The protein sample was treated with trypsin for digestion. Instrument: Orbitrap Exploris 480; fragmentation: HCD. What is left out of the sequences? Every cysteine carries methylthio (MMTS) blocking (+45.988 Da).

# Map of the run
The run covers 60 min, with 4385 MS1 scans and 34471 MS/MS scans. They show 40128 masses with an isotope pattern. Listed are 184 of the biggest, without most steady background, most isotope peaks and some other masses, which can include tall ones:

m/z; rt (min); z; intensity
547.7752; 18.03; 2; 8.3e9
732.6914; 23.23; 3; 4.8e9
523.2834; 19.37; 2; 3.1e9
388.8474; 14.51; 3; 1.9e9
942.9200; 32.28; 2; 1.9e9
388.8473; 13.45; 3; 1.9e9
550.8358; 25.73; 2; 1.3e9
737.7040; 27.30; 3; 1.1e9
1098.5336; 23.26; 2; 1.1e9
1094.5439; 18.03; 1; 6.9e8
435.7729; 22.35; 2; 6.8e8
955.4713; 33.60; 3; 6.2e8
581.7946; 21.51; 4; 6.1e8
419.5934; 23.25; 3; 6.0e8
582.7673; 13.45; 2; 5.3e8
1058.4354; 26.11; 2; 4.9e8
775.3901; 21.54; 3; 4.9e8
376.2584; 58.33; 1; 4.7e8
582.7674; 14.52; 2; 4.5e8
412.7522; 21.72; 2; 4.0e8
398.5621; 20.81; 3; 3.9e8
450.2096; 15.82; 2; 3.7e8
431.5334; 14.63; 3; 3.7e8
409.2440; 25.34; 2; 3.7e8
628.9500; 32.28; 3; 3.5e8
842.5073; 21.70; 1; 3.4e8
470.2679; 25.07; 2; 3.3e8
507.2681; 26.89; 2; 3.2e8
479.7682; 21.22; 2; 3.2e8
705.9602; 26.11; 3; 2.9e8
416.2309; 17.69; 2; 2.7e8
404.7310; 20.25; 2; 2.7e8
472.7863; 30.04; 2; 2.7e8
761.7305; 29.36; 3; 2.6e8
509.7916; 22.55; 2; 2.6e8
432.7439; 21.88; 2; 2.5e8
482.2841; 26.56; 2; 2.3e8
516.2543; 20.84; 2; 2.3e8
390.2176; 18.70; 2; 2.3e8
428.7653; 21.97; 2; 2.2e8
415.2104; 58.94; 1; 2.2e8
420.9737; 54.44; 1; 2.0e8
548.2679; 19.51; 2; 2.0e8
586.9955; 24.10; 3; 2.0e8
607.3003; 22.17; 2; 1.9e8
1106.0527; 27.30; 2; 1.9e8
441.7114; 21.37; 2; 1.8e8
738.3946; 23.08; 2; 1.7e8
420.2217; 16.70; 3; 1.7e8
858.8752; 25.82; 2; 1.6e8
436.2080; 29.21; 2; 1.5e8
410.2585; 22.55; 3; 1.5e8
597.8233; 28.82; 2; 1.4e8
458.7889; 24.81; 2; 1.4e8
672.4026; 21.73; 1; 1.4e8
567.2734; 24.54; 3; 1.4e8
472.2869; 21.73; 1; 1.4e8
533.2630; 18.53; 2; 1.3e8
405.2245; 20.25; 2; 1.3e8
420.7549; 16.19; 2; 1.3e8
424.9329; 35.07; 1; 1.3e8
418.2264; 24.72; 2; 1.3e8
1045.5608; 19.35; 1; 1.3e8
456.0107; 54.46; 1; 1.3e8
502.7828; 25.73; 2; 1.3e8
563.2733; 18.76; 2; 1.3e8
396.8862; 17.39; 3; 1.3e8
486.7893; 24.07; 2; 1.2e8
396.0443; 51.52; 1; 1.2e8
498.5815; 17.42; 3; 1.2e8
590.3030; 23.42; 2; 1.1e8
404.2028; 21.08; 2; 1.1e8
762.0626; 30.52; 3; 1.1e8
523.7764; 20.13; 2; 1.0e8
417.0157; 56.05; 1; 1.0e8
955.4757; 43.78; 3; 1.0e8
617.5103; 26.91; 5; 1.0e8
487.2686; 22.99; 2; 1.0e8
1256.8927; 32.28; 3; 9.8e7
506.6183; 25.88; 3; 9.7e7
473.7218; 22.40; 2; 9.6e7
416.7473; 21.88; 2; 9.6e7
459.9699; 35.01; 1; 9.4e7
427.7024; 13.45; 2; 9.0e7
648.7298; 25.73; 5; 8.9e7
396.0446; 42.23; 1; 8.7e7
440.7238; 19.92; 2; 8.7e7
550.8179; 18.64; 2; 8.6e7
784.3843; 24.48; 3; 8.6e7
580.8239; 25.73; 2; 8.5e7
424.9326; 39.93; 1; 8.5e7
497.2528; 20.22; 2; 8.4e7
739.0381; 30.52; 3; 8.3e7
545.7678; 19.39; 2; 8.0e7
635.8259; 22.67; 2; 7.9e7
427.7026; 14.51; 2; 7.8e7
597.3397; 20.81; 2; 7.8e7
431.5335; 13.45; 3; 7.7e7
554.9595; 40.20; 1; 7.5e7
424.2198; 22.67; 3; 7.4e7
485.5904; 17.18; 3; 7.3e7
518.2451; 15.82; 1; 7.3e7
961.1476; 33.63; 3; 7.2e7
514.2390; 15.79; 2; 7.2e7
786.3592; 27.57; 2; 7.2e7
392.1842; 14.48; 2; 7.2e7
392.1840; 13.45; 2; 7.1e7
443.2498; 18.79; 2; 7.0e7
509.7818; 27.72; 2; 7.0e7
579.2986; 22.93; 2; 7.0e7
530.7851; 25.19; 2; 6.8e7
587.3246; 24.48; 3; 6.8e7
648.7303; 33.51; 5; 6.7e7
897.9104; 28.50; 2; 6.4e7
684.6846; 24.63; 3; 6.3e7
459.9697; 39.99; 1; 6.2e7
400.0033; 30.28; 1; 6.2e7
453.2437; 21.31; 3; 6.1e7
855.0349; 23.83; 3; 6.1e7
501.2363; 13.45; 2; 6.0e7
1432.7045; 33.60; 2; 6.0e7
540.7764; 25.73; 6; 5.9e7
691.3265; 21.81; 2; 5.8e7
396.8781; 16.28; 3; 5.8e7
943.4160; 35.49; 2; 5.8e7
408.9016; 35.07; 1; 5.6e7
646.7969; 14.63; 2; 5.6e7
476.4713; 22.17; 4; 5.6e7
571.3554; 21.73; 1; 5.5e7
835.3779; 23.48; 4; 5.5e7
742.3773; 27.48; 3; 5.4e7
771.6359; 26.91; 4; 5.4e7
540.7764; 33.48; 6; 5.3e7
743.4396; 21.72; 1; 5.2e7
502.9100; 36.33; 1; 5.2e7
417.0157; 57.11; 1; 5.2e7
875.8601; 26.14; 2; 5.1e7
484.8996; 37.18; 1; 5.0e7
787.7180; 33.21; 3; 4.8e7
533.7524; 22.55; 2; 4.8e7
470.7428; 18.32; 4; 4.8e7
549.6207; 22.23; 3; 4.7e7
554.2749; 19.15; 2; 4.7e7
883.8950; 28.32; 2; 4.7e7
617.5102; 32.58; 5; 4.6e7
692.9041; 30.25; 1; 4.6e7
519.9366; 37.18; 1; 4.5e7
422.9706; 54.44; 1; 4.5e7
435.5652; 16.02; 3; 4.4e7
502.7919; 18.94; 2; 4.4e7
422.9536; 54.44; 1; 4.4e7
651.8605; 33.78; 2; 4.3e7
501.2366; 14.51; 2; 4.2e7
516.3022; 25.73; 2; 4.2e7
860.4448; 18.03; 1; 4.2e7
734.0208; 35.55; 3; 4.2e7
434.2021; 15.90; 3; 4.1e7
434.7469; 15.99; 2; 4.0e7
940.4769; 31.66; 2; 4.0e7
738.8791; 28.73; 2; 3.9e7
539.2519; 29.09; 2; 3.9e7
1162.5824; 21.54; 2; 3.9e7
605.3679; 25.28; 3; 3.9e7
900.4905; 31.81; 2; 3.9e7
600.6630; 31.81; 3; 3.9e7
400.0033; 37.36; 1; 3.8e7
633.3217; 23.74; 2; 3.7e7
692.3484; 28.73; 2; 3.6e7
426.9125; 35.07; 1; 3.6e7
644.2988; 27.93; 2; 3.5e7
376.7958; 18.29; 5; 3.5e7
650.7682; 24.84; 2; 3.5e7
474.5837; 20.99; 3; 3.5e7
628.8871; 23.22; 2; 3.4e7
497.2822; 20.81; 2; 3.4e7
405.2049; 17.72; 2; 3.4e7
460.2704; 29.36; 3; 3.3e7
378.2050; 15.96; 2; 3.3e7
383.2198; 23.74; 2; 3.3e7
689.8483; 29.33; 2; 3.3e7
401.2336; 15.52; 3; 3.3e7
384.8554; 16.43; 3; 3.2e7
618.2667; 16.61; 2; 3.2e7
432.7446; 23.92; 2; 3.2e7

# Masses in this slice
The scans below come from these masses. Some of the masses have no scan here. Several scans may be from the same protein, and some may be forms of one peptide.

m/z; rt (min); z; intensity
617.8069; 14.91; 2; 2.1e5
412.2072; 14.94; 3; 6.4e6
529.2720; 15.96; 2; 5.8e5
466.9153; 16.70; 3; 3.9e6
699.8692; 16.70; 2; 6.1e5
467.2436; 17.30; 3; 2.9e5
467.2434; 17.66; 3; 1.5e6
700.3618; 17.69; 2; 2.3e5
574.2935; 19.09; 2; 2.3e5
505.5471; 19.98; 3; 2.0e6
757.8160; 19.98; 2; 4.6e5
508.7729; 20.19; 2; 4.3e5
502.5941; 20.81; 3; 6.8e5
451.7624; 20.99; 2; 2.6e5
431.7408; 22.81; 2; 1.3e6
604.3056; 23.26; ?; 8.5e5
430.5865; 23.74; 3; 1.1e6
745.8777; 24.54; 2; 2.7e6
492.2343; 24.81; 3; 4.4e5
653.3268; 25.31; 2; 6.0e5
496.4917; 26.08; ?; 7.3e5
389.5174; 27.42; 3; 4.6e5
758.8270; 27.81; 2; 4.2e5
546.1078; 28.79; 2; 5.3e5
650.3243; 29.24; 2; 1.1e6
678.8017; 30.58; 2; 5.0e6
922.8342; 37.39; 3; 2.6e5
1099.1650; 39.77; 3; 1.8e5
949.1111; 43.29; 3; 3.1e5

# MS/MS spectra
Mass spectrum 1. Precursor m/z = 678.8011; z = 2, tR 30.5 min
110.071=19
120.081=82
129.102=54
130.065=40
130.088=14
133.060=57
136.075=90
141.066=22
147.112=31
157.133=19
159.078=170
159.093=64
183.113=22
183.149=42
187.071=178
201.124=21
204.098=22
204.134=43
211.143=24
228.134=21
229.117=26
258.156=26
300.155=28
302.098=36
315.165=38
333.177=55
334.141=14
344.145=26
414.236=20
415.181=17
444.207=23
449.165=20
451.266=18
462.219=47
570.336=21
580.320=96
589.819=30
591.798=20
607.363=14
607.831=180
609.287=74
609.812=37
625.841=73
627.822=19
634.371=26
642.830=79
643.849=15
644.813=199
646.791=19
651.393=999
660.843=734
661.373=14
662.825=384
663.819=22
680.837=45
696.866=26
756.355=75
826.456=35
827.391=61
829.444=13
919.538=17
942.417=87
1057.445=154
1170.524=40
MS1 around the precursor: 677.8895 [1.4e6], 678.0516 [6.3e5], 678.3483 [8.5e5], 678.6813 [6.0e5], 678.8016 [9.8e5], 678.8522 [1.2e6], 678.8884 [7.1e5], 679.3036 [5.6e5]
Assignments: 147.11 y(1) +K; 204.13 y(2) +G; 333.18 y(3) +E; 462.22 y(4) +E; 609.29 y(5) +F; 756.36 y(6) +F; 827.39 y(7) +A; 942.42 y(8) +D; 1057.45 y(9) +D; 1170.52 y(10) +L; 187.07 b(2) +DA; 300.16 b(3) +L; 415.18 b(4) +D; 129.10 y(1)-H2O; 130.09 y(1)-NH3; 315.17 y(3)-H2O; 444.21 y(4)-H2O; 159.08 a(2); 302.10 int DDA; 334.14 int DAF; 344.15 int LDD; 449.17 int DDAF; 120.08 immonium F
Match: DALDDAFFEEGK (prob. 0.99)

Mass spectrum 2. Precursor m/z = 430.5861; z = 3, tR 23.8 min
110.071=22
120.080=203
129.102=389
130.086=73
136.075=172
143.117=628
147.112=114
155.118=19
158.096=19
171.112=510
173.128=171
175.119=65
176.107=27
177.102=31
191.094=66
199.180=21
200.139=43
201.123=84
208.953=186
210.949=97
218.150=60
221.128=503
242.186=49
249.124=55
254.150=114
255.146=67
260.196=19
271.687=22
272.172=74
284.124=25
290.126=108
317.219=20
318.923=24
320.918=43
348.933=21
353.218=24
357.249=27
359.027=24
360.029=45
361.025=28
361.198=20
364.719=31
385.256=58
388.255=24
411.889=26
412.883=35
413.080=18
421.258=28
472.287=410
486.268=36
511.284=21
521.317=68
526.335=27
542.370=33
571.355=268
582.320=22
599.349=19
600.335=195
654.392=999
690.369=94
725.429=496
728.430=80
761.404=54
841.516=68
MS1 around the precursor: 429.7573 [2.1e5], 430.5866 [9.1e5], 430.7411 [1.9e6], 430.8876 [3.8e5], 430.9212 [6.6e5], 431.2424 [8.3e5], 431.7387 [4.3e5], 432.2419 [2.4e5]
Assignments: 147.11 y(1) +K; 218.15 y(2) +A; 317.22 y(3) +V; 388.26 y(4) +A; 600.34 y(6) +PD; 728.43 y(7) +K; 364.72 y(7)^2; 841.52 y(8) +I; 421.26 y(8)^2; 521.32 y(10)^2 +SI; 249.12 b(2) +TF; 129.10 y(1)-H2O; 130.09 y(1)-NH3; 200.14 y(2)-H2O; 201.12 y(2)-NH3; 582.32 y(6)-H2O; 221.13 a(2); 284.12 int PDA; 120.08 immonium F
Match: TFSIIKPDAVAK (prob. 0.99)

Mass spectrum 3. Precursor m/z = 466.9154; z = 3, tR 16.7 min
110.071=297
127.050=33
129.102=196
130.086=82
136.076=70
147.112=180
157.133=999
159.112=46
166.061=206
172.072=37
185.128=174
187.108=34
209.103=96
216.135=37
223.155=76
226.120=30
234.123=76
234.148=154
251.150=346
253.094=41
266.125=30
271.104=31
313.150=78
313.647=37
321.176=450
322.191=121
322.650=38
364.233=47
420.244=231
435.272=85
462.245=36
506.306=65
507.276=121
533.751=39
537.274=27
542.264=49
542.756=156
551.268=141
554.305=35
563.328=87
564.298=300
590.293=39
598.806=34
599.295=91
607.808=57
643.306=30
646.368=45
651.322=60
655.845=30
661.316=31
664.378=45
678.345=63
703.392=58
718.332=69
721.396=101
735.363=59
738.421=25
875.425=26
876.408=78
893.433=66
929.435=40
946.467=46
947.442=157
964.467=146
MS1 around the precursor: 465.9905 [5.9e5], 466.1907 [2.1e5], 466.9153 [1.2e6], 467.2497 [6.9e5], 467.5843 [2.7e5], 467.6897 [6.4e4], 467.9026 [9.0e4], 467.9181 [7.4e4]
Assignments: 147.11 y(1) +K; 234.15 y(2) +S; 321.18 y(3) +S; 420.24 y(4) +V; 507.28 y(5) +S; 564.30 y(6) +G; 678.35 y(7) +N; 735.36 y(8) +G; 893.43 y(10) +GT; 964.47 y(11) +A; 551.27 y(12)^2 +H; 607.81 y(13)^2 +I; 185.13 b(2) +AI; 435.27 b(4) +IH; 506.31 b(5) +A; 563.33 b(6) +G; 664.38 b(7) +T; 721.40 b(8) +G; 129.10 y(1)-H2O; 130.09 y(1)-NH3; 216.14 y(2)-H2O; 661.32 y(7)-NH3; 718.33 y(8)-NH3; 876.41 y(10)-NH3; 946.47 y(11)-H2O; 947.44 y(11)-NH3; 542.26 y(12)-H2O^2; 542.76 y(12)-NH3^2; 598.81 y(13)-H2O^2; 599.30 y(13)-NH3^2; 655.85 y(14)-NH3^2; 646.37 b(7)-H2O; 703.39 b(8)-H2O; 875.43 b(10)-NH3; 157.13 a(2); 159.11 int SV-CO; 172.07 int GN; 187.11 int SV; 209.10 int HA; 223.16 int IH-CO; 251.15 int IH; 266.13 int HAG; 364.23 int IIH; 110.07 immonium H
Match: AIIHAGTGNGSVSSK (prob. 0.99)

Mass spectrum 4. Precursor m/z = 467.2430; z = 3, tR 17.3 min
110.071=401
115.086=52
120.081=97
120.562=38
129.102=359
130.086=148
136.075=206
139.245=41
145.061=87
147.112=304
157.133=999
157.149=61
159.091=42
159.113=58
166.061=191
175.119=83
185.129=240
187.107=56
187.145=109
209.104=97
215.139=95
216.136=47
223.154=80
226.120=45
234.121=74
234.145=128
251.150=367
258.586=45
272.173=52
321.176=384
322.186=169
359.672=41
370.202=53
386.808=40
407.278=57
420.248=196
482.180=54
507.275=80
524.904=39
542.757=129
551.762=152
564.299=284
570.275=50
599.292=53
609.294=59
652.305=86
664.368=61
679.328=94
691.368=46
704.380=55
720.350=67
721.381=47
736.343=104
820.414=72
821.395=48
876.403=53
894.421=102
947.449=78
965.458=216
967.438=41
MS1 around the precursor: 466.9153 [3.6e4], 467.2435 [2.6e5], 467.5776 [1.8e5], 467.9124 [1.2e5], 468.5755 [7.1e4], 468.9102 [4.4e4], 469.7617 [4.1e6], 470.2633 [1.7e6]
Relative to scan 3, this peptide measures about 0.98 Da heavier. Recurring here: that scan's b(2), b(7), y(1), y(2), y(3), y(4), y(5) and y(6). Shifted by that mass, divided by the ion's charge: scan 3's y(7) to 679.33, y(8) to 736.34, y(10) to 894.42, y(11) to 965.46, y(12)^2 to 551.76.
Assignments: 147.11 y(1) +K; 234.15 y(2) +S; 321.18 y(3) +S; 420.25 y(4) +V; 507.28 y(5) +S; 564.30 y(6) +G; 679.33 y(7) +N[Deamidated]; 736.34 y(8) +G; 894.42 y(10) +GT; 965.46 y(11) +A; 551.76 y(12)^2 +H; 185.13 b(2) +AI; 664.37 b(7); 129.10 y(1)-H2O; 130.09 y(1)-NH3; 216.14 y(2)-H2O; 359.67 y(8)-H2O^2; 876.40 y(10)-H2O; 947.45 y(11)-H2O; 542.76 y(12)-H2O^2; 599.29 y(13)-H2O^2; 157.13 a(2); 145.06 int GS; 159.11 int SV-CO; 187.11 int SV; 209.10 int HA; 223.15 int IH-CO; 251.15 int IH; 322.19 int IHA; 110.07 immonium H
Match: AIIHAGTGN[Deamidated]GSVSSK (prob. 0.98)

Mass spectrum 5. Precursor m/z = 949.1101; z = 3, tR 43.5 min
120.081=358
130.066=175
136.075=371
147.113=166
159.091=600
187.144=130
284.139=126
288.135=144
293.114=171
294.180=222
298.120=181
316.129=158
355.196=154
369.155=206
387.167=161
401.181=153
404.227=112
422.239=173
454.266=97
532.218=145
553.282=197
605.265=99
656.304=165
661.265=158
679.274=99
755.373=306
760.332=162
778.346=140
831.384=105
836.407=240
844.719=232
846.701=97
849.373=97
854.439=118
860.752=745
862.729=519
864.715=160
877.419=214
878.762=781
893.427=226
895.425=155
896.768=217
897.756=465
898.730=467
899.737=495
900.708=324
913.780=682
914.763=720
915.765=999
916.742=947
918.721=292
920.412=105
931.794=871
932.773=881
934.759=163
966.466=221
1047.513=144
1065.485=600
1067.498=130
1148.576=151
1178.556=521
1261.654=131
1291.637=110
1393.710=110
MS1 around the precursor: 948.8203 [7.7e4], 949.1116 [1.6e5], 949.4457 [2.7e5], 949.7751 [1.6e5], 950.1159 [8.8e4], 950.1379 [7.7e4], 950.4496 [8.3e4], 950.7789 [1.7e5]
Assignments: 147.11 y(1) +K; 294.18 y(2) +F; 422.24 y(3) +Q; 553.28 y(4) +M; 836.41 y(6) +PW; 893.43 y(7) +G; 1065.49 y(9) +DG; 1178.56 y(10) +L; 1291.64 y(11) +L; 316.13 b(2) +EW; 387.17 b(3) +A; 679.27 b(5) +YE; 778.35 b(6) +V; 849.37 b(7) +A; 920.41 b(8) +A; 404.23 y(3)-H2O; 298.12 b(2)-H2O; 369.16 b(3)-H2O; 532.22 b(4)-H2O; 661.27 b(5)-H2O; 760.33 b(6)-H2O; 288.14 a(2); 120.08 immonium F; 136.08 immonium Y; 159.09 immonium W
Match: EWAYEVAAEEFGATLLDGGPWMQFK (prob. 0.99)

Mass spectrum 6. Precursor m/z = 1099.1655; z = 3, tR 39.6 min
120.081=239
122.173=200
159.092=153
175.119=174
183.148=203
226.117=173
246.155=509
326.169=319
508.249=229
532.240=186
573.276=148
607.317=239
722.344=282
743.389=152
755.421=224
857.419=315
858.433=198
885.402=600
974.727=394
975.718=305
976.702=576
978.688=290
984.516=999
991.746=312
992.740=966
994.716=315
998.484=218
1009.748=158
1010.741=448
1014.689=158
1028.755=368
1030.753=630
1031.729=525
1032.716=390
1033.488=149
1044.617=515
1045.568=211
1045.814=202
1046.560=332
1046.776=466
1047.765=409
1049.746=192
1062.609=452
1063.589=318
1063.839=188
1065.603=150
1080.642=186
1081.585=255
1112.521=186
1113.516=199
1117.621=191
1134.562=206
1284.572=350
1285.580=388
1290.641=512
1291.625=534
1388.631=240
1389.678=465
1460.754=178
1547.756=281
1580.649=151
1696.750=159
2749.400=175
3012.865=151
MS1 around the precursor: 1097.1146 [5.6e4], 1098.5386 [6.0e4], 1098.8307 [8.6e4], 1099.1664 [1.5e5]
Assignments: 175.12 y(1) +R; 246.16 y(2) +A; 508.25 y(4) +FD; 607.32 y(5) +V; 722.34 y(6) +D; 885.40 y(7) +Y; 998.48 y(8) +L; 1112.52 y(9) +N; 1284.57 y(11) +GD; 1580.65 y(13) +CF; 573.28 b(5); 743.39 b(7) +GL; 857.42 b(8) +N; 226.12 b(2)-H2O; 120.08 immonium F; 1113.52 y(9)+i; 1285.58 y(11)+i
Match: DKDTIGLNPFTGEPIDCFGDNLYDVFDAR with an M+2 precursor (prob. 0.90)

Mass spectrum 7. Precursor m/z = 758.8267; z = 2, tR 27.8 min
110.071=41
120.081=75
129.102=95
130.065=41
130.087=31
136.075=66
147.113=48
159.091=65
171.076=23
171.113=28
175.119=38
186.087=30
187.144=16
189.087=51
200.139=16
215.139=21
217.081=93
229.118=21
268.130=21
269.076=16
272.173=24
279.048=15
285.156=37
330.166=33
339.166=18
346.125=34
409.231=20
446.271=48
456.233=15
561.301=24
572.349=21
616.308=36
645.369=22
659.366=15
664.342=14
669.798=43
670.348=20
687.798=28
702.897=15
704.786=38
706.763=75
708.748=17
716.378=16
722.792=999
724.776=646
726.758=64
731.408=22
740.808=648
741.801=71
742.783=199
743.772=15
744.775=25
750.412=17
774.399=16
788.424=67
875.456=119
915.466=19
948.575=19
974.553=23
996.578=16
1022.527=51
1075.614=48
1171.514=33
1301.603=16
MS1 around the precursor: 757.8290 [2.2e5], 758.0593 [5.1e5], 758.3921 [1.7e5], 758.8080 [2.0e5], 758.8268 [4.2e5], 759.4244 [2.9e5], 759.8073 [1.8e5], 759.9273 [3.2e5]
Assignments: 175.12 y(1) +R; 446.27 y(4) +GTI; 561.30 y(5) +D; 731.41 y(7) +GL; 788.42 y(8) +G; 875.46 y(9) +S; 1022.53 y(10) +F; 1171.51 y(11) +C; 217.08 b(2) +SE; 346.13 b(3) +E; 189.09 a(2); 120.08 immonium F
Match: SEECFSGGLDGTIR (prob. 0.90)

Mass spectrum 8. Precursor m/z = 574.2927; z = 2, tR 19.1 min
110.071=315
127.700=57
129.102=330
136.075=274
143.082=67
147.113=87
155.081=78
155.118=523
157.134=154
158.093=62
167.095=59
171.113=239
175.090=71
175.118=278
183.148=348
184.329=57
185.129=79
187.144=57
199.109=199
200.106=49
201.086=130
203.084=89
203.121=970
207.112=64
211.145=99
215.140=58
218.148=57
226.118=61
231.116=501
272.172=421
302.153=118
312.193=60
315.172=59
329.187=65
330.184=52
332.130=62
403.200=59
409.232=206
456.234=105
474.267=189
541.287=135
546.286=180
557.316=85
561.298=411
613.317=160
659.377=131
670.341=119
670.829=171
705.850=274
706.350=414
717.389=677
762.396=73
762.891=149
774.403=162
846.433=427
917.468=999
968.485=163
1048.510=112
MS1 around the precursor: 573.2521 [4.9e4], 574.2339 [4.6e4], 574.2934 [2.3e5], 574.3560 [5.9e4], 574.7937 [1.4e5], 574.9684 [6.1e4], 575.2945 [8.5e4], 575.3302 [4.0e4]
Assignments: 175.12 y(1) +R; 474.27 y(4) +PTT; 561.30 y(5) +S; 717.39 y(7) +GV; 846.43 y(8) +E; 917.47 y(9) +A; 1048.51 y(10) +M; 231.12 b(2) +VM; 302.15 b(3) +A; 158.09 y(1)-NH3; 203.12 a(2); 171.11 int PT-CO; 175.09 int MA-CO; 199.11 int PT; 201.09 int AE; 203.08 int MA; 332.13 int MAE
Match: VMAEGVSPTTR (prob. 0.99)

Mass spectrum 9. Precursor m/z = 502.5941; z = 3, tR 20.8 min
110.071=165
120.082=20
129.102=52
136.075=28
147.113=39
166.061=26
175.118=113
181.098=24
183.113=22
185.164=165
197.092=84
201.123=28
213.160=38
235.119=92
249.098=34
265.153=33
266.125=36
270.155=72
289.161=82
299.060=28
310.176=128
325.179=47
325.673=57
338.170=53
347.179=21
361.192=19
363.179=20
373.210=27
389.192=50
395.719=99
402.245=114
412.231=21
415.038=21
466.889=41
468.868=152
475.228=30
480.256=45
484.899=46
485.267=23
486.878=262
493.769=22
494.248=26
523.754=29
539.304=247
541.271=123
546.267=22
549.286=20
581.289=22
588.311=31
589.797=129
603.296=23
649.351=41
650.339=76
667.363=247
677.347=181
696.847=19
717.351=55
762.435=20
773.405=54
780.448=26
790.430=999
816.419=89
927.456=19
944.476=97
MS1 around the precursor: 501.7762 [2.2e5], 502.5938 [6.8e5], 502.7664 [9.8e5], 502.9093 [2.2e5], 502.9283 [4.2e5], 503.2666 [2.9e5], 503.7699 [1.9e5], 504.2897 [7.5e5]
Assignments: 175.12 y(1) +R; 181.10 y(3)^2 +GE; 475.23 y(4) +N; 588.31 y(5) +I; 717.35 y(6) +E; 816.42 y(7) +V; 944.48 y(8) +Q; 541.27 y(9)^2 +H; 589.80 y(10)^2 +P; 696.85 y(12)^2 +VD; 213.16 b(2) +LV; 927.46 y(8)-NH3; 581.29 y(10)-NH3^2; 310.18 b(3)-H2O; 185.16 a(2); 363.18 int PHQ; 110.07 immonium H
Match: LVDPHQVEINGER (prob. 0.99)

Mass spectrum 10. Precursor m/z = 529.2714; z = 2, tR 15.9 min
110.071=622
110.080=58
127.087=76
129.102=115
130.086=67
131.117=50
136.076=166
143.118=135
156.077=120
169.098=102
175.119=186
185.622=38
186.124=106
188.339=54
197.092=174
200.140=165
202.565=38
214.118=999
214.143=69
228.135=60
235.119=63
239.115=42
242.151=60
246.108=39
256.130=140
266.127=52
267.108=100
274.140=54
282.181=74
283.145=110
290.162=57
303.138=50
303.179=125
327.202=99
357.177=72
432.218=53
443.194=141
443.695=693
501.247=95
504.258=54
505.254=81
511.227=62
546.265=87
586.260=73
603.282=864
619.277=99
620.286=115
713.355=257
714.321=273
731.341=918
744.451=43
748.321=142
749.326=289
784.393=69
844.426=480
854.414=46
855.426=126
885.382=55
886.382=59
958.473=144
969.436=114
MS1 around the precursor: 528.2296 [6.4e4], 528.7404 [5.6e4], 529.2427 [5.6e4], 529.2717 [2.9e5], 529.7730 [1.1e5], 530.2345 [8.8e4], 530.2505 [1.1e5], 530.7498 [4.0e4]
Assignments: 175.12 y(1) +R; 303.18 y(2) +Q; 432.22 y(3) +E; 546.27 y(4) +N; 603.28 y(5) +G; 731.34 y(6) +Q; 228.14 b(2) +IN; 327.20 b(3) +V; 586.26 y(5)-NH3; 714.32 y(6)-NH3; 200.14 a(2)
Match: INVQGNEQR (prob. 0.99)

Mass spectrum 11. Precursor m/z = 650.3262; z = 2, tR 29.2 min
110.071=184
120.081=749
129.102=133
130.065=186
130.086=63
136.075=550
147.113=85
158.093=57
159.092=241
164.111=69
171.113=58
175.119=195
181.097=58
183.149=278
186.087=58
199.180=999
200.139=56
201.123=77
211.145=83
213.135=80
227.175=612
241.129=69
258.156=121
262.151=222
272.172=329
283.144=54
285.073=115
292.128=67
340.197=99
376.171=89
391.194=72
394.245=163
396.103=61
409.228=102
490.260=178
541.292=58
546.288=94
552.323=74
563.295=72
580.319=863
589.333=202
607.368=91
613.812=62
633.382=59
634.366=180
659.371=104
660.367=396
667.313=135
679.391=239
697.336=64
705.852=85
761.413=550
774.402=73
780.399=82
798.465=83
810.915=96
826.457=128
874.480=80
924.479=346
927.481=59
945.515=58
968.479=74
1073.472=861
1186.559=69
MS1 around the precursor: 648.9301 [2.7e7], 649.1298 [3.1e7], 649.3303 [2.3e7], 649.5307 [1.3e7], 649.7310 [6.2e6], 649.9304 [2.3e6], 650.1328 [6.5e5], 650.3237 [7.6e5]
Assignments: 175.12 y(1) +R; 262.15 y(2) +S; 391.19 y(3) +E; 490.26 y(4) +V; 589.33 y(5) +V; 660.37 y(6) +A; 761.41 y(7) +T; 924.48 y(8) +Y; 1073.47 y(9) +C; 1186.56 y(10) +L; 227.18 b(2) +LL; 376.17 b(3) +C; 158.09 y(1)-NH3; 199.18 a(2); 171.11 int AV; 136.08 immonium Y
Match: LLCYTAVVESR (prob. 0.99)

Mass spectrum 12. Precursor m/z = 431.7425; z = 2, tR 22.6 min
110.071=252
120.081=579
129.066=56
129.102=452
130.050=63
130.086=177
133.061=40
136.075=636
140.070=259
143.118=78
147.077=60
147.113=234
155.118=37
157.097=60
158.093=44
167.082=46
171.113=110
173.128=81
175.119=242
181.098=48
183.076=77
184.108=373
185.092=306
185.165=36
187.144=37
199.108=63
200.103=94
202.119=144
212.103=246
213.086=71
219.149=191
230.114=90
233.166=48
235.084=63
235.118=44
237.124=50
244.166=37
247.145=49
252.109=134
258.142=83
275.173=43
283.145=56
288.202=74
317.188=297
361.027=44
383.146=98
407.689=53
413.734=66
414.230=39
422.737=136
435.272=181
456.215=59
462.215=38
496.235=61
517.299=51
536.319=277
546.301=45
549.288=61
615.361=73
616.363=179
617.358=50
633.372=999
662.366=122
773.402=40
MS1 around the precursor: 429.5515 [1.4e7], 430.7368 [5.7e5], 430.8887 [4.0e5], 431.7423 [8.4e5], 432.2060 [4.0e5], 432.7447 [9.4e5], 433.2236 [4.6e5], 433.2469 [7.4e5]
Assignments: 175.12 y(1) +R; 288.20 y(2) +L; 435.27 y(3) +F; 536.32 y(4) +T; 633.37 y(5) +P; 317.19 y(5)^2; 230.11 b(2) +QT; 158.09 y(1)-NH3; 615.36 y(5)-H2O; 212.10 b(2)-H2O; 213.09 b(2)-NH3; 202.12 a(2); 422.74 precursor-H2O^2; 120.08 immonium F
Match: QTPTFLR (prob. 0.98)

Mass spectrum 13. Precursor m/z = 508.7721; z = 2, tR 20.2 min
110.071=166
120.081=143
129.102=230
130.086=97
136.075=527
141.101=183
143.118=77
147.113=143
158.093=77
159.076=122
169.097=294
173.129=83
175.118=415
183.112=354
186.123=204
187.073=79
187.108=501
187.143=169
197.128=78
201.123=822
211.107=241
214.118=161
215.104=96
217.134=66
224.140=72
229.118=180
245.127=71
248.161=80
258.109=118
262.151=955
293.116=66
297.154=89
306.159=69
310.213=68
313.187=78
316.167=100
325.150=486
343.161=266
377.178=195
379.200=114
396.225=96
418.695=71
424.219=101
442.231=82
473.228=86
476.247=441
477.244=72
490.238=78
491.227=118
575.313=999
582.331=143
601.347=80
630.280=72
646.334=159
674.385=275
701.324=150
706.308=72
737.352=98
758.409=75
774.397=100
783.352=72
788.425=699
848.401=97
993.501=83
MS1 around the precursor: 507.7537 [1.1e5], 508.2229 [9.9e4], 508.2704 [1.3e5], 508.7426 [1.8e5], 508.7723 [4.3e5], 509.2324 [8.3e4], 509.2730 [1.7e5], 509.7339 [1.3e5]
Assignments: 175.12 y(1) +R; 262.15 y(2) +S; 377.18 y(3) +D; 476.25 y(4) +V; 575.31 y(5) +V; 674.39 y(6) +V; 788.43 y(7) +N; 229.12 b(2) +EV; 343.16 b(3) +N; 442.23 b(4) +V; 158.09 y(1)-NH3; 245.13 y(2)-NH3; 211.11 b(2)-H2O; 325.15 b(3)-H2O; 424.22 b(4)-H2O; 201.12 a(2); 186.12 int VN-CO; 187.11 int VD-CO; 214.12 int VN; 215.10 int VD; 313.19 int VNV
Match: EVNVVVDSR (prob. 0.99)

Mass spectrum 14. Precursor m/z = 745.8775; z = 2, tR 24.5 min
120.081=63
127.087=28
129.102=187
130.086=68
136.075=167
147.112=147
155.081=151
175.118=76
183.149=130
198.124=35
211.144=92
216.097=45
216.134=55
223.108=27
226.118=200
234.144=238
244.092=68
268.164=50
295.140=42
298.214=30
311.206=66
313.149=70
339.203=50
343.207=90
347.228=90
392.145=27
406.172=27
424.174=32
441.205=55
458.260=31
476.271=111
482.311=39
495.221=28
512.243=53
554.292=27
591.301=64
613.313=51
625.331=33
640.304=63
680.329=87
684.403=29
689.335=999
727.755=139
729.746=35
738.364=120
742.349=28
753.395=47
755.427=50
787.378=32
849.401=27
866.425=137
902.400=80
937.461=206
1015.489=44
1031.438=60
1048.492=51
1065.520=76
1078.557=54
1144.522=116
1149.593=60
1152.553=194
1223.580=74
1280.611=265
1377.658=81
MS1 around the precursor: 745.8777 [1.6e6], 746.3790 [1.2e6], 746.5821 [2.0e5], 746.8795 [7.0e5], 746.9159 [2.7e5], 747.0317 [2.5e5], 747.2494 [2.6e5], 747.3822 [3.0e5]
Assignments: 147.11 y(1) +K; 234.14 y(2) +S; 347.23 y(3) +L; 476.27 y(4) +E; 591.30 y(5) +D; 738.36 y(6) +F; 866.43 y(7) +Q; 937.46 y(8) +A; 1065.52 y(9) +Q; 1152.55 y(10) +S; 1223.58 y(11) +A; 1280.61 y(12) +G; 1377.66 y(13) +P; 689.34 y(13)^2; 211.14 b(2) +IP; 268.16 b(3) +G; 339.20 b(4) +A; 554.29 b(6) +SQ; 625.33 b(7) +A; 753.40 b(8) +Q; 1015.49 b(10) +FD; 1144.52 b(11) +E; 129.10 y(1)-H2O; 130.09 y(1)-NH3; 216.13 y(2)-H2O; 458.26 y(4)-H2O; 849.40 y(7)-NH3; 1048.49 y(9)-NH3; 680.33 y(13)-H2O^2; 183.15 a(2); 311.21 a(4); 127.09 int PG-CO; 155.08 int PG; 216.10 int SQ; 226.12 int PGA; 313.15 int PGAS; 392.15 int FDE; 512.24 int PGASQA; 120.08 immonium F
Match: IPGASQAQFDELSK (prob. 0.99)

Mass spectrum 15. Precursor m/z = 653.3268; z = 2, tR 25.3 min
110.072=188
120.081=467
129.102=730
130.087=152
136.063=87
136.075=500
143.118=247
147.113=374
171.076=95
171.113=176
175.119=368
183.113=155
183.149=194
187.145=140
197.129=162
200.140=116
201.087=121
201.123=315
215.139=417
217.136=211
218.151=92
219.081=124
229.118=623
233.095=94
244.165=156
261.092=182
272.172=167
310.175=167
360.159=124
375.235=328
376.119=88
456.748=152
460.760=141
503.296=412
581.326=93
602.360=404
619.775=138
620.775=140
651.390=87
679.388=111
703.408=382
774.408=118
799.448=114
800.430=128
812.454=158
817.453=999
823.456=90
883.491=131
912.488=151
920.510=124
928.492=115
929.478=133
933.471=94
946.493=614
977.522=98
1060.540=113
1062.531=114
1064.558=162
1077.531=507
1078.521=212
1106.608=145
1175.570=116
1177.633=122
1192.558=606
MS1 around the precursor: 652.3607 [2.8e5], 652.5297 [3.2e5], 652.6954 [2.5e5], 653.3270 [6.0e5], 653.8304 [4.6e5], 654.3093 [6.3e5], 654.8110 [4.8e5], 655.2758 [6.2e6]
Assignments: 175.12 y(1) +R; 375.24 y(3) +SL; 503.30 y(4) +Q; 602.36 y(5) +V; 703.41 y(6) +T; 817.45 y(7) +N; 946.49 y(8) +E; 1077.53 y(9) +M; 1192.56 y(10) +D; 229.12 b(2) +ID; 360.16 b(3) +M; 799.45 y(7)-H2O; 800.43 y(7)-NH3; 201.12 a(2); 233.10 int ME-CO; 261.09 int ME; 376.12 int DME
Match: IDMENTVQSLR (prob. 0.99)

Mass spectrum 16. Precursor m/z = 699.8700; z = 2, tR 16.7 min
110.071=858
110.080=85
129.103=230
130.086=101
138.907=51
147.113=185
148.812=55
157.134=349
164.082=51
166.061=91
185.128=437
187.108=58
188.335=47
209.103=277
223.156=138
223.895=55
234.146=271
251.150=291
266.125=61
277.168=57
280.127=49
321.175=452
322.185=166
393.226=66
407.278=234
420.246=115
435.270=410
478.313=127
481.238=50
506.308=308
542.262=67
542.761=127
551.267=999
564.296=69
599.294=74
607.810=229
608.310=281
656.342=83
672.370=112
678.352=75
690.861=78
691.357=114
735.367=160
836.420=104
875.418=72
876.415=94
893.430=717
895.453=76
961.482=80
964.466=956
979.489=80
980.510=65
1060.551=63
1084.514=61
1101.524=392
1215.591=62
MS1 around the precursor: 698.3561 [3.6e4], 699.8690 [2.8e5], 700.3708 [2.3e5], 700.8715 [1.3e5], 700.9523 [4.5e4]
The same neutral mass as scan 3, at another charge and at about the same time. Recurring here: scan 3's y(4), y(6), y(7), y(8), y(10), y(11), y(12)^2 and y(13)^2.
Assignments: 147.11 y(1) +K; 234.15 y(2) +S; 321.18 y(3) +S; 420.25 y(4) +V; 564.30 y(6) +GS; 678.35 y(7) +N; 735.37 y(8) +G; 836.42 y(9) +T; 893.43 y(10) +G; 964.47 y(11) +A; 1101.52 y(12) +H; 551.27 y(12)^2; 607.81 y(13)^2 +I; 185.13 b(2) +AI; 435.27 b(4) +IH; 506.31 b(5) +A; 979.49 b(11); 129.10 y(1)-H2O; 130.09 y(1)-NH3; 875.42 y(10)-H2O; 876.42 y(10)-NH3; 1084.51 y(12)-NH3; 542.26 y(12)-H2O^2; 542.76 y(12)-NH3^2; 599.29 y(13)-NH3^2; 961.48 b(11)-H2O; 481.24 b(11)-H2O^2; 1060.55 b(12)-H2O; 157.13 a(2); 407.28 a(4); 478.31 a(5); 690.86 precursor-H2O^2; 691.36 precursor-NH3^2; 187.11 int SV; 209.10 int HA; 223.16 int IH-CO; 251.15 int IH; 266.13 int HAG; 322.19 int IHA; 110.07 immonium H; 608.31 y(13)^2+i
Match: AIIHAGTGNGSVSSK (prob. 0.99)

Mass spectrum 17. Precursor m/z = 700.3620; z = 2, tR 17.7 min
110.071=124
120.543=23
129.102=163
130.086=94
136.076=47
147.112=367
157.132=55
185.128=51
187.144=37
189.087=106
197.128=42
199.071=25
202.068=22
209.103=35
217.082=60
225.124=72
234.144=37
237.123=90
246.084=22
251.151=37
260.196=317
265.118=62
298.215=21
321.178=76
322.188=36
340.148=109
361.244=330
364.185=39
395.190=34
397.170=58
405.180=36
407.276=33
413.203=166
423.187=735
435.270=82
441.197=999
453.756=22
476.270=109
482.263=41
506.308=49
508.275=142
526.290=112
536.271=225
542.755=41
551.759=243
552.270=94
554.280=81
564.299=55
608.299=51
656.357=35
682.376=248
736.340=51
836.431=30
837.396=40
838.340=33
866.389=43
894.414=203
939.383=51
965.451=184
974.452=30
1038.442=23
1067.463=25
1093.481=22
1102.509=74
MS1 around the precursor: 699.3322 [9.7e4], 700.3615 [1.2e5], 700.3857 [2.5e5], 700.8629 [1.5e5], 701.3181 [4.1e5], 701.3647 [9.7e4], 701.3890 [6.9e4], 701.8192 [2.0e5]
The same neutral mass as scan 4, at another charge and at about the same time. Shared peaks include that scan's y(1), y(2), y(3), y(6), y(8), y(10), y(11) and y(12)^2.
Assignments: 147.11 y(1) +K; 234.14 y(2) +S; 321.18 y(3) +S; 564.30 y(6) +GSV; 736.34 y(8) +GN[Deamidated]; 837.40 y(9) +T; 894.41 y(10) +G; 965.45 y(11) +A; 1102.51 y(12) +H; 551.76 y(12)^2; 608.30 y(13)^2 +I; 185.13 b(2) +AI; 298.22 b(3) +I; 435.27 b(4) +H; 506.31 b(5) +A; 836.43 b(9); 129.10 y(1)-H2O; 130.09 y(1)-NH3; 542.76 y(12)-H2O^2; 157.13 a(2); 407.28 a(4); 322.19 int IHA; 110.07 immonium H
Match: AIIHAGTGN[Deamidated]GSVSSK (prob. 0.95)

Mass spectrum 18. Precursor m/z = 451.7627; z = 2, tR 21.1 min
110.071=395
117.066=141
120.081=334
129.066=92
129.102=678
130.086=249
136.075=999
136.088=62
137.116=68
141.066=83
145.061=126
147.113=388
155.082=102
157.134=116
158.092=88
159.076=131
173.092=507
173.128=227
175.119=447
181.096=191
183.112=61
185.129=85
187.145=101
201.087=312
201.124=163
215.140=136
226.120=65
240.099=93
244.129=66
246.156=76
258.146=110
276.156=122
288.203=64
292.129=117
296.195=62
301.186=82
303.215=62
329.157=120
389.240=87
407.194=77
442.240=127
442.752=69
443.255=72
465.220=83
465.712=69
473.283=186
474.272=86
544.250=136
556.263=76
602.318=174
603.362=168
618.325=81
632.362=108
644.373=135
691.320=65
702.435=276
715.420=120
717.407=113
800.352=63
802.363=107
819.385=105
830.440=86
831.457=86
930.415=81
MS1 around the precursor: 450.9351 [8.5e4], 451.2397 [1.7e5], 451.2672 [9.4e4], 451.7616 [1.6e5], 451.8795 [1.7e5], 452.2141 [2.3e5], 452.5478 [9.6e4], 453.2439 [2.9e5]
Assignments: 147.11 y(1) +K; 276.16 y(2) +E; 389.24 y(3) +I; 603.36 y(5) +TI; 702.44 y(6) +V; 201.09 b(2) +AE; 129.10 y(1)-H2O; 130.09 y(1)-NH3; 258.15 y(2)-H2O; 173.09 a(2); 442.75 precursor-H2O^2; 443.26 precursor-NH3^2
Match: AEVTIIEK (prob. 0.98)

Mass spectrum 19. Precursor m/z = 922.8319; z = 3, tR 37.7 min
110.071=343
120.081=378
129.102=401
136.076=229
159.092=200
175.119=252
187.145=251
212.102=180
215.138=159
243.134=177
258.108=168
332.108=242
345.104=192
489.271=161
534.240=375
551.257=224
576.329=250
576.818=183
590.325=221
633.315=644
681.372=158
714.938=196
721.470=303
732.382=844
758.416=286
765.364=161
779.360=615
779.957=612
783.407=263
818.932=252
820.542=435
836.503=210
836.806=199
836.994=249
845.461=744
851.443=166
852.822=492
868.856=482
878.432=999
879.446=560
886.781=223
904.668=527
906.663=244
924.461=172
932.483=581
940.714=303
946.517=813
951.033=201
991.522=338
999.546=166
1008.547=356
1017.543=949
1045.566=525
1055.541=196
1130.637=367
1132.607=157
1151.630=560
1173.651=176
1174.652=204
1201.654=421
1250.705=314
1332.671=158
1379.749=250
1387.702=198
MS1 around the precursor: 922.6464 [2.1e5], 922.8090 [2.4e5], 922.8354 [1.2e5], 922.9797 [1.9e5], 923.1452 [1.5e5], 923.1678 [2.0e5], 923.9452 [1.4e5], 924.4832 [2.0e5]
Assignments: 175.12 y(1) +R; 534.24 y(4) +NNM; 633.32 y(5) +V; 732.38 y(6) +V; 845.46 y(7) +L; 946.52 y(8) +T; 1017.54 y(9) +A; 1130.64 y(10) +L; 1201.65 y(11) +A; 721.47 b(7); 820.54 b(8) +V; 1151.63 b(11) +SED; 576.33 b(11)^2; 1250.71 b(12) +V; 1379.75 b(13) +E; 783.41 b(15)^2 +GE; 818.93 b(16)^2 +A; 999.55 y(9)-H2O; 681.37 b(13)-H2O^2; 258.11 int GEA; 332.11 int SED
Match: AGRPLLIVSEDVEGEALATLVVNNMR (prob. 0.99)

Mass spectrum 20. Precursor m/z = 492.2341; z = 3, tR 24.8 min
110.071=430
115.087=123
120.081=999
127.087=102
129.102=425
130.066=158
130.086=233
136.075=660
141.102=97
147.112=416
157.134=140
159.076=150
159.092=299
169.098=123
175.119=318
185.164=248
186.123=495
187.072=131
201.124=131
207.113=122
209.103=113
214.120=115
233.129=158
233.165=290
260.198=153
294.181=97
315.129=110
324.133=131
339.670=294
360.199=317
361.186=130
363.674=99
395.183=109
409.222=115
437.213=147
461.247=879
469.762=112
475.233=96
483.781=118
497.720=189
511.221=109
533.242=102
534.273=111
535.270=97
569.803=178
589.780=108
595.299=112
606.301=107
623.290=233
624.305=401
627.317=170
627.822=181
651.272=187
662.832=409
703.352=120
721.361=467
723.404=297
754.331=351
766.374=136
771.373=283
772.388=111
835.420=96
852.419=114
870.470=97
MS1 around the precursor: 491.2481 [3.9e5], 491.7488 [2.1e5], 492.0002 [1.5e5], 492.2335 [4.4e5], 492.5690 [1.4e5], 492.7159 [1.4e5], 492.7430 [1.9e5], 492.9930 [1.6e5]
Assignments: 175.12 y(1) +R; 360.20 y(3) +AN; 461.25 y(4) +T; 624.31 y(5) +Y; 721.36 y(6) +P; 361.19 y(6)^2; 437.21 b(4); 623.29 b(5) +W; 754.33 b(6) +M; 606.30 y(5)-H2O; 703.35 y(6)-H2O; 201.12 a(2); 409.22 a(4); 595.30 a(5); 395.18 int AHW; 110.07 immonium H; 136.08 immonium Y; 159.09 immonium W
Match: LDAHWMPYTANR (prob. 0.99)

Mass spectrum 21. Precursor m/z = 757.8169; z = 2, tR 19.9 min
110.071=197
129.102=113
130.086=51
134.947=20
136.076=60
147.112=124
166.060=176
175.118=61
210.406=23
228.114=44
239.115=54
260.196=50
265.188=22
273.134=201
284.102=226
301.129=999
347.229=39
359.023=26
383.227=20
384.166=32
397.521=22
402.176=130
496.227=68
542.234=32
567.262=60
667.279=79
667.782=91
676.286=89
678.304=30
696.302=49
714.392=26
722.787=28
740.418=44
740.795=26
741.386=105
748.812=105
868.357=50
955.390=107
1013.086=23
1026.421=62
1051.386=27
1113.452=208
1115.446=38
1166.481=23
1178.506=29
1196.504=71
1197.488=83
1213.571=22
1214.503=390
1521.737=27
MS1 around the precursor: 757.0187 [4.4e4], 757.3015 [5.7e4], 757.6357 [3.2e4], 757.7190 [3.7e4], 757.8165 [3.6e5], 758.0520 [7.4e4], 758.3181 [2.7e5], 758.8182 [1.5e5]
Assignments: 147.11 y(1) +K; 260.20 y(2) +L; 347.23 y(3) +S; 496.23 y(4) +C; 567.26 y(5) +A; 696.30 y(6) +E; 868.36 y(8) +GD; 955.39 y(9) +S; 1026.42 y(10) +A; 1113.45 y(11) +S; 1214.50 y(12) +T; 676.29 y(13)^2 +H; 301.13 b(2) +YH; 402.18 b(3) +T; 129.10 y(1)-H2O; 130.09 y(1)-NH3; 1196.50 y(12)-H2O; 1197.49 y(12)-NH3; 667.28 y(13)-H2O^2; 384.17 b(3)-H2O; 542.23 b(5)-H2O; 273.13 a(2); 748.81 precursor-H2O^2; 239.12 int HT; 110.07 immonium H; 136.08 immonium Y; 667.78 y(13)-H2O^2+i
Match: YHTSASGDEACSLK (prob. 0.99)

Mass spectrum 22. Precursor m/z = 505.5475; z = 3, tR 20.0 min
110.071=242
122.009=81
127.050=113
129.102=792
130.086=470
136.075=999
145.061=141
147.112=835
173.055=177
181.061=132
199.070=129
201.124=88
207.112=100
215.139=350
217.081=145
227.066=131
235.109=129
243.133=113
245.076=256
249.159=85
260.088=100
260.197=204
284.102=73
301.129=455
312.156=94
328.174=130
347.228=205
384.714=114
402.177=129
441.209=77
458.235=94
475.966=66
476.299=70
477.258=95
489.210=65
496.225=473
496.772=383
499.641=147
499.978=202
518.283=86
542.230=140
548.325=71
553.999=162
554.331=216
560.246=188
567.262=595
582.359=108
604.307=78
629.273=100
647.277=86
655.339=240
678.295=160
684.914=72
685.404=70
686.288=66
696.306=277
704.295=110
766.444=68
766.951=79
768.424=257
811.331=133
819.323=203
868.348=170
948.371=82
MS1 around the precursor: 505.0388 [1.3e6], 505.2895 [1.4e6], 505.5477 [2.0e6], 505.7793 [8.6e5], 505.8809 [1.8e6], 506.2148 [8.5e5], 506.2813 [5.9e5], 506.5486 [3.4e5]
The same neutral mass as scan 21, at another charge and at about the same time. Recurring here: scan 21's b(3), y(1), y(2), y(3), y(4), y(5), y(6) and y(8).
Assignments: 147.11 y(1) +K; 260.20 y(2) +L; 347.23 y(3) +S; 496.23 y(4) +C; 567.26 y(5) +A; 696.31 y(6) +E; 811.33 y(7) +D; 868.35 y(8) +G; 301.13 b(2) +YH; 402.18 b(3) +T; 489.21 b(4) +S; 560.25 b(5) +A; 647.28 b(6) +S; 704.30 b(7) +G; 819.32 b(8) +D; 948.37 b(9) +E; 129.10 y(1)-H2O; 130.09 y(1)-NH3; 678.30 y(6)-H2O; 542.23 b(5)-H2O; 629.27 b(6)-H2O; 686.29 b(7)-H2O; 127.05 int SG-H2O; 145.06 int SG; 173.06 int GD; 201.12 int SL; 217.08 int DE-CO; 227.07 int DE-H2O; 245.08 int DE; 260.09 int SGD; 110.07 immonium H; 136.08 immonium Y
Match: YHTSASGDEACSLK (prob. 0.99)

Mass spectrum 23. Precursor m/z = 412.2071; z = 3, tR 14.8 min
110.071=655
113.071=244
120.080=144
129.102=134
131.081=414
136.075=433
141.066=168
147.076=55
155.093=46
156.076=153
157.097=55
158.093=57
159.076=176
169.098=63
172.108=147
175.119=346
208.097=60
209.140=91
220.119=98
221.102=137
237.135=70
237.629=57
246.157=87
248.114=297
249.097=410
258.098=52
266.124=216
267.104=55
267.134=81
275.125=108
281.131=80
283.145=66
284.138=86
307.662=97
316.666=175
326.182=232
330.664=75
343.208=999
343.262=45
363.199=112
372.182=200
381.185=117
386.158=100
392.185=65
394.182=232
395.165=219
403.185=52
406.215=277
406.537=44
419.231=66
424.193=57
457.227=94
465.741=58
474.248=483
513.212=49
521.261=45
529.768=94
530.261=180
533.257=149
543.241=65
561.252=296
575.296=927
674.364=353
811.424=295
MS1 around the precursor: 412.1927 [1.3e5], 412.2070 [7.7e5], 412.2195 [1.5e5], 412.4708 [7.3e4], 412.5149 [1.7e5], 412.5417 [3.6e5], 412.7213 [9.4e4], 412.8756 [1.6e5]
Assignments: 175.12 y(1) +R; 246.16 y(2) +A; 343.21 y(3) +P; 172.11 y(3)^2; 474.25 y(4) +M; 237.63 y(4)^2; 575.30 y(5) +T; 674.36 y(6) +V; 811.42 y(7) +H; 406.22 y(7)^2; 159.08 b(2) +GT; 424.19 b(4) +QH; 561.25 b(5) +H; 281.13 b(5)^2; 330.66 b(6)^2 +V; 381.19 b(7)^2 +T; 158.09 y(1)-NH3; 326.18 y(3)-NH3; 457.23 y(4)-NH3; 465.74 y(8)-H2O^2; 529.77 y(9)-H2O^2; 530.26 y(9)-NH3^2; 141.07 b(2)-H2O; 543.24 b(5)-H2O; 372.18 b(7)-H2O^2; 131.08 a(2); 533.26 a(5); 406.54 precursor-NH3^3; 169.10 int PA; 209.14 int HV-CO; 237.14 int HV; 266.12 int QH; 275.13 int HH; 403.19 int QHH; 110.07 immonium H
Match: GTQHHVTMPAR (prob. 0.99)

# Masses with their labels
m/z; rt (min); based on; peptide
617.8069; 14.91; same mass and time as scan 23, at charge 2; GTQHHVTMPAR
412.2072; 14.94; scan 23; GTQHHVTMPAR
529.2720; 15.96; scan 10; INVQGNEQR
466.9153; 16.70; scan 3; AIIHAGTGNGSVSSK
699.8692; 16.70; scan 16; AIIHAGTGNGSVSSK
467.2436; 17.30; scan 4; AIIHAGTGN[Deamidated]GSVSSK
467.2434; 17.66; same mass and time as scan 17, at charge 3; AIIHAGTGN[Deamidated]GSVSSK
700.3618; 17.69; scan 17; AIIHAGTGN[Deamidated]GSVSSK
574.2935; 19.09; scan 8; VMAEGVSPTTR
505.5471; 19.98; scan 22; YHTSASGDEACSLK
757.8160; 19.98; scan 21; YHTSASGDEACSLK
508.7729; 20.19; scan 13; EVNVVVDSR
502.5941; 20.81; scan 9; LVDPHQVEINGER
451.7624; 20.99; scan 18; AEVTIIEK
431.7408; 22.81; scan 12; QTPTFLR
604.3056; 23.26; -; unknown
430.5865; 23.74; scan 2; TFSIIKPDAVAK
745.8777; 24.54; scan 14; IPGASQAQFDELSK
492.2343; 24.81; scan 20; LDAHWMPYTANR
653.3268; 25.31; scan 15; IDMENTVQSLR
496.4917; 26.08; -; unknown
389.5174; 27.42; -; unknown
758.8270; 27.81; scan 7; SEECFSGGLDGTIR
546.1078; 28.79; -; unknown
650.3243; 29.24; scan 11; LLCYTAVVESR
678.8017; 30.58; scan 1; DALDDAFFEEGK
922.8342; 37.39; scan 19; AGRPLLIVSEDVEGEALATLVVNNMR
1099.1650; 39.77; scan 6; DKDTIGLNPFTGEPIDCFGDNLYDVFDAR with an M+2 precursor
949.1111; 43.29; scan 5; EWAYEVAAEEFGATLLDGGPWMQFK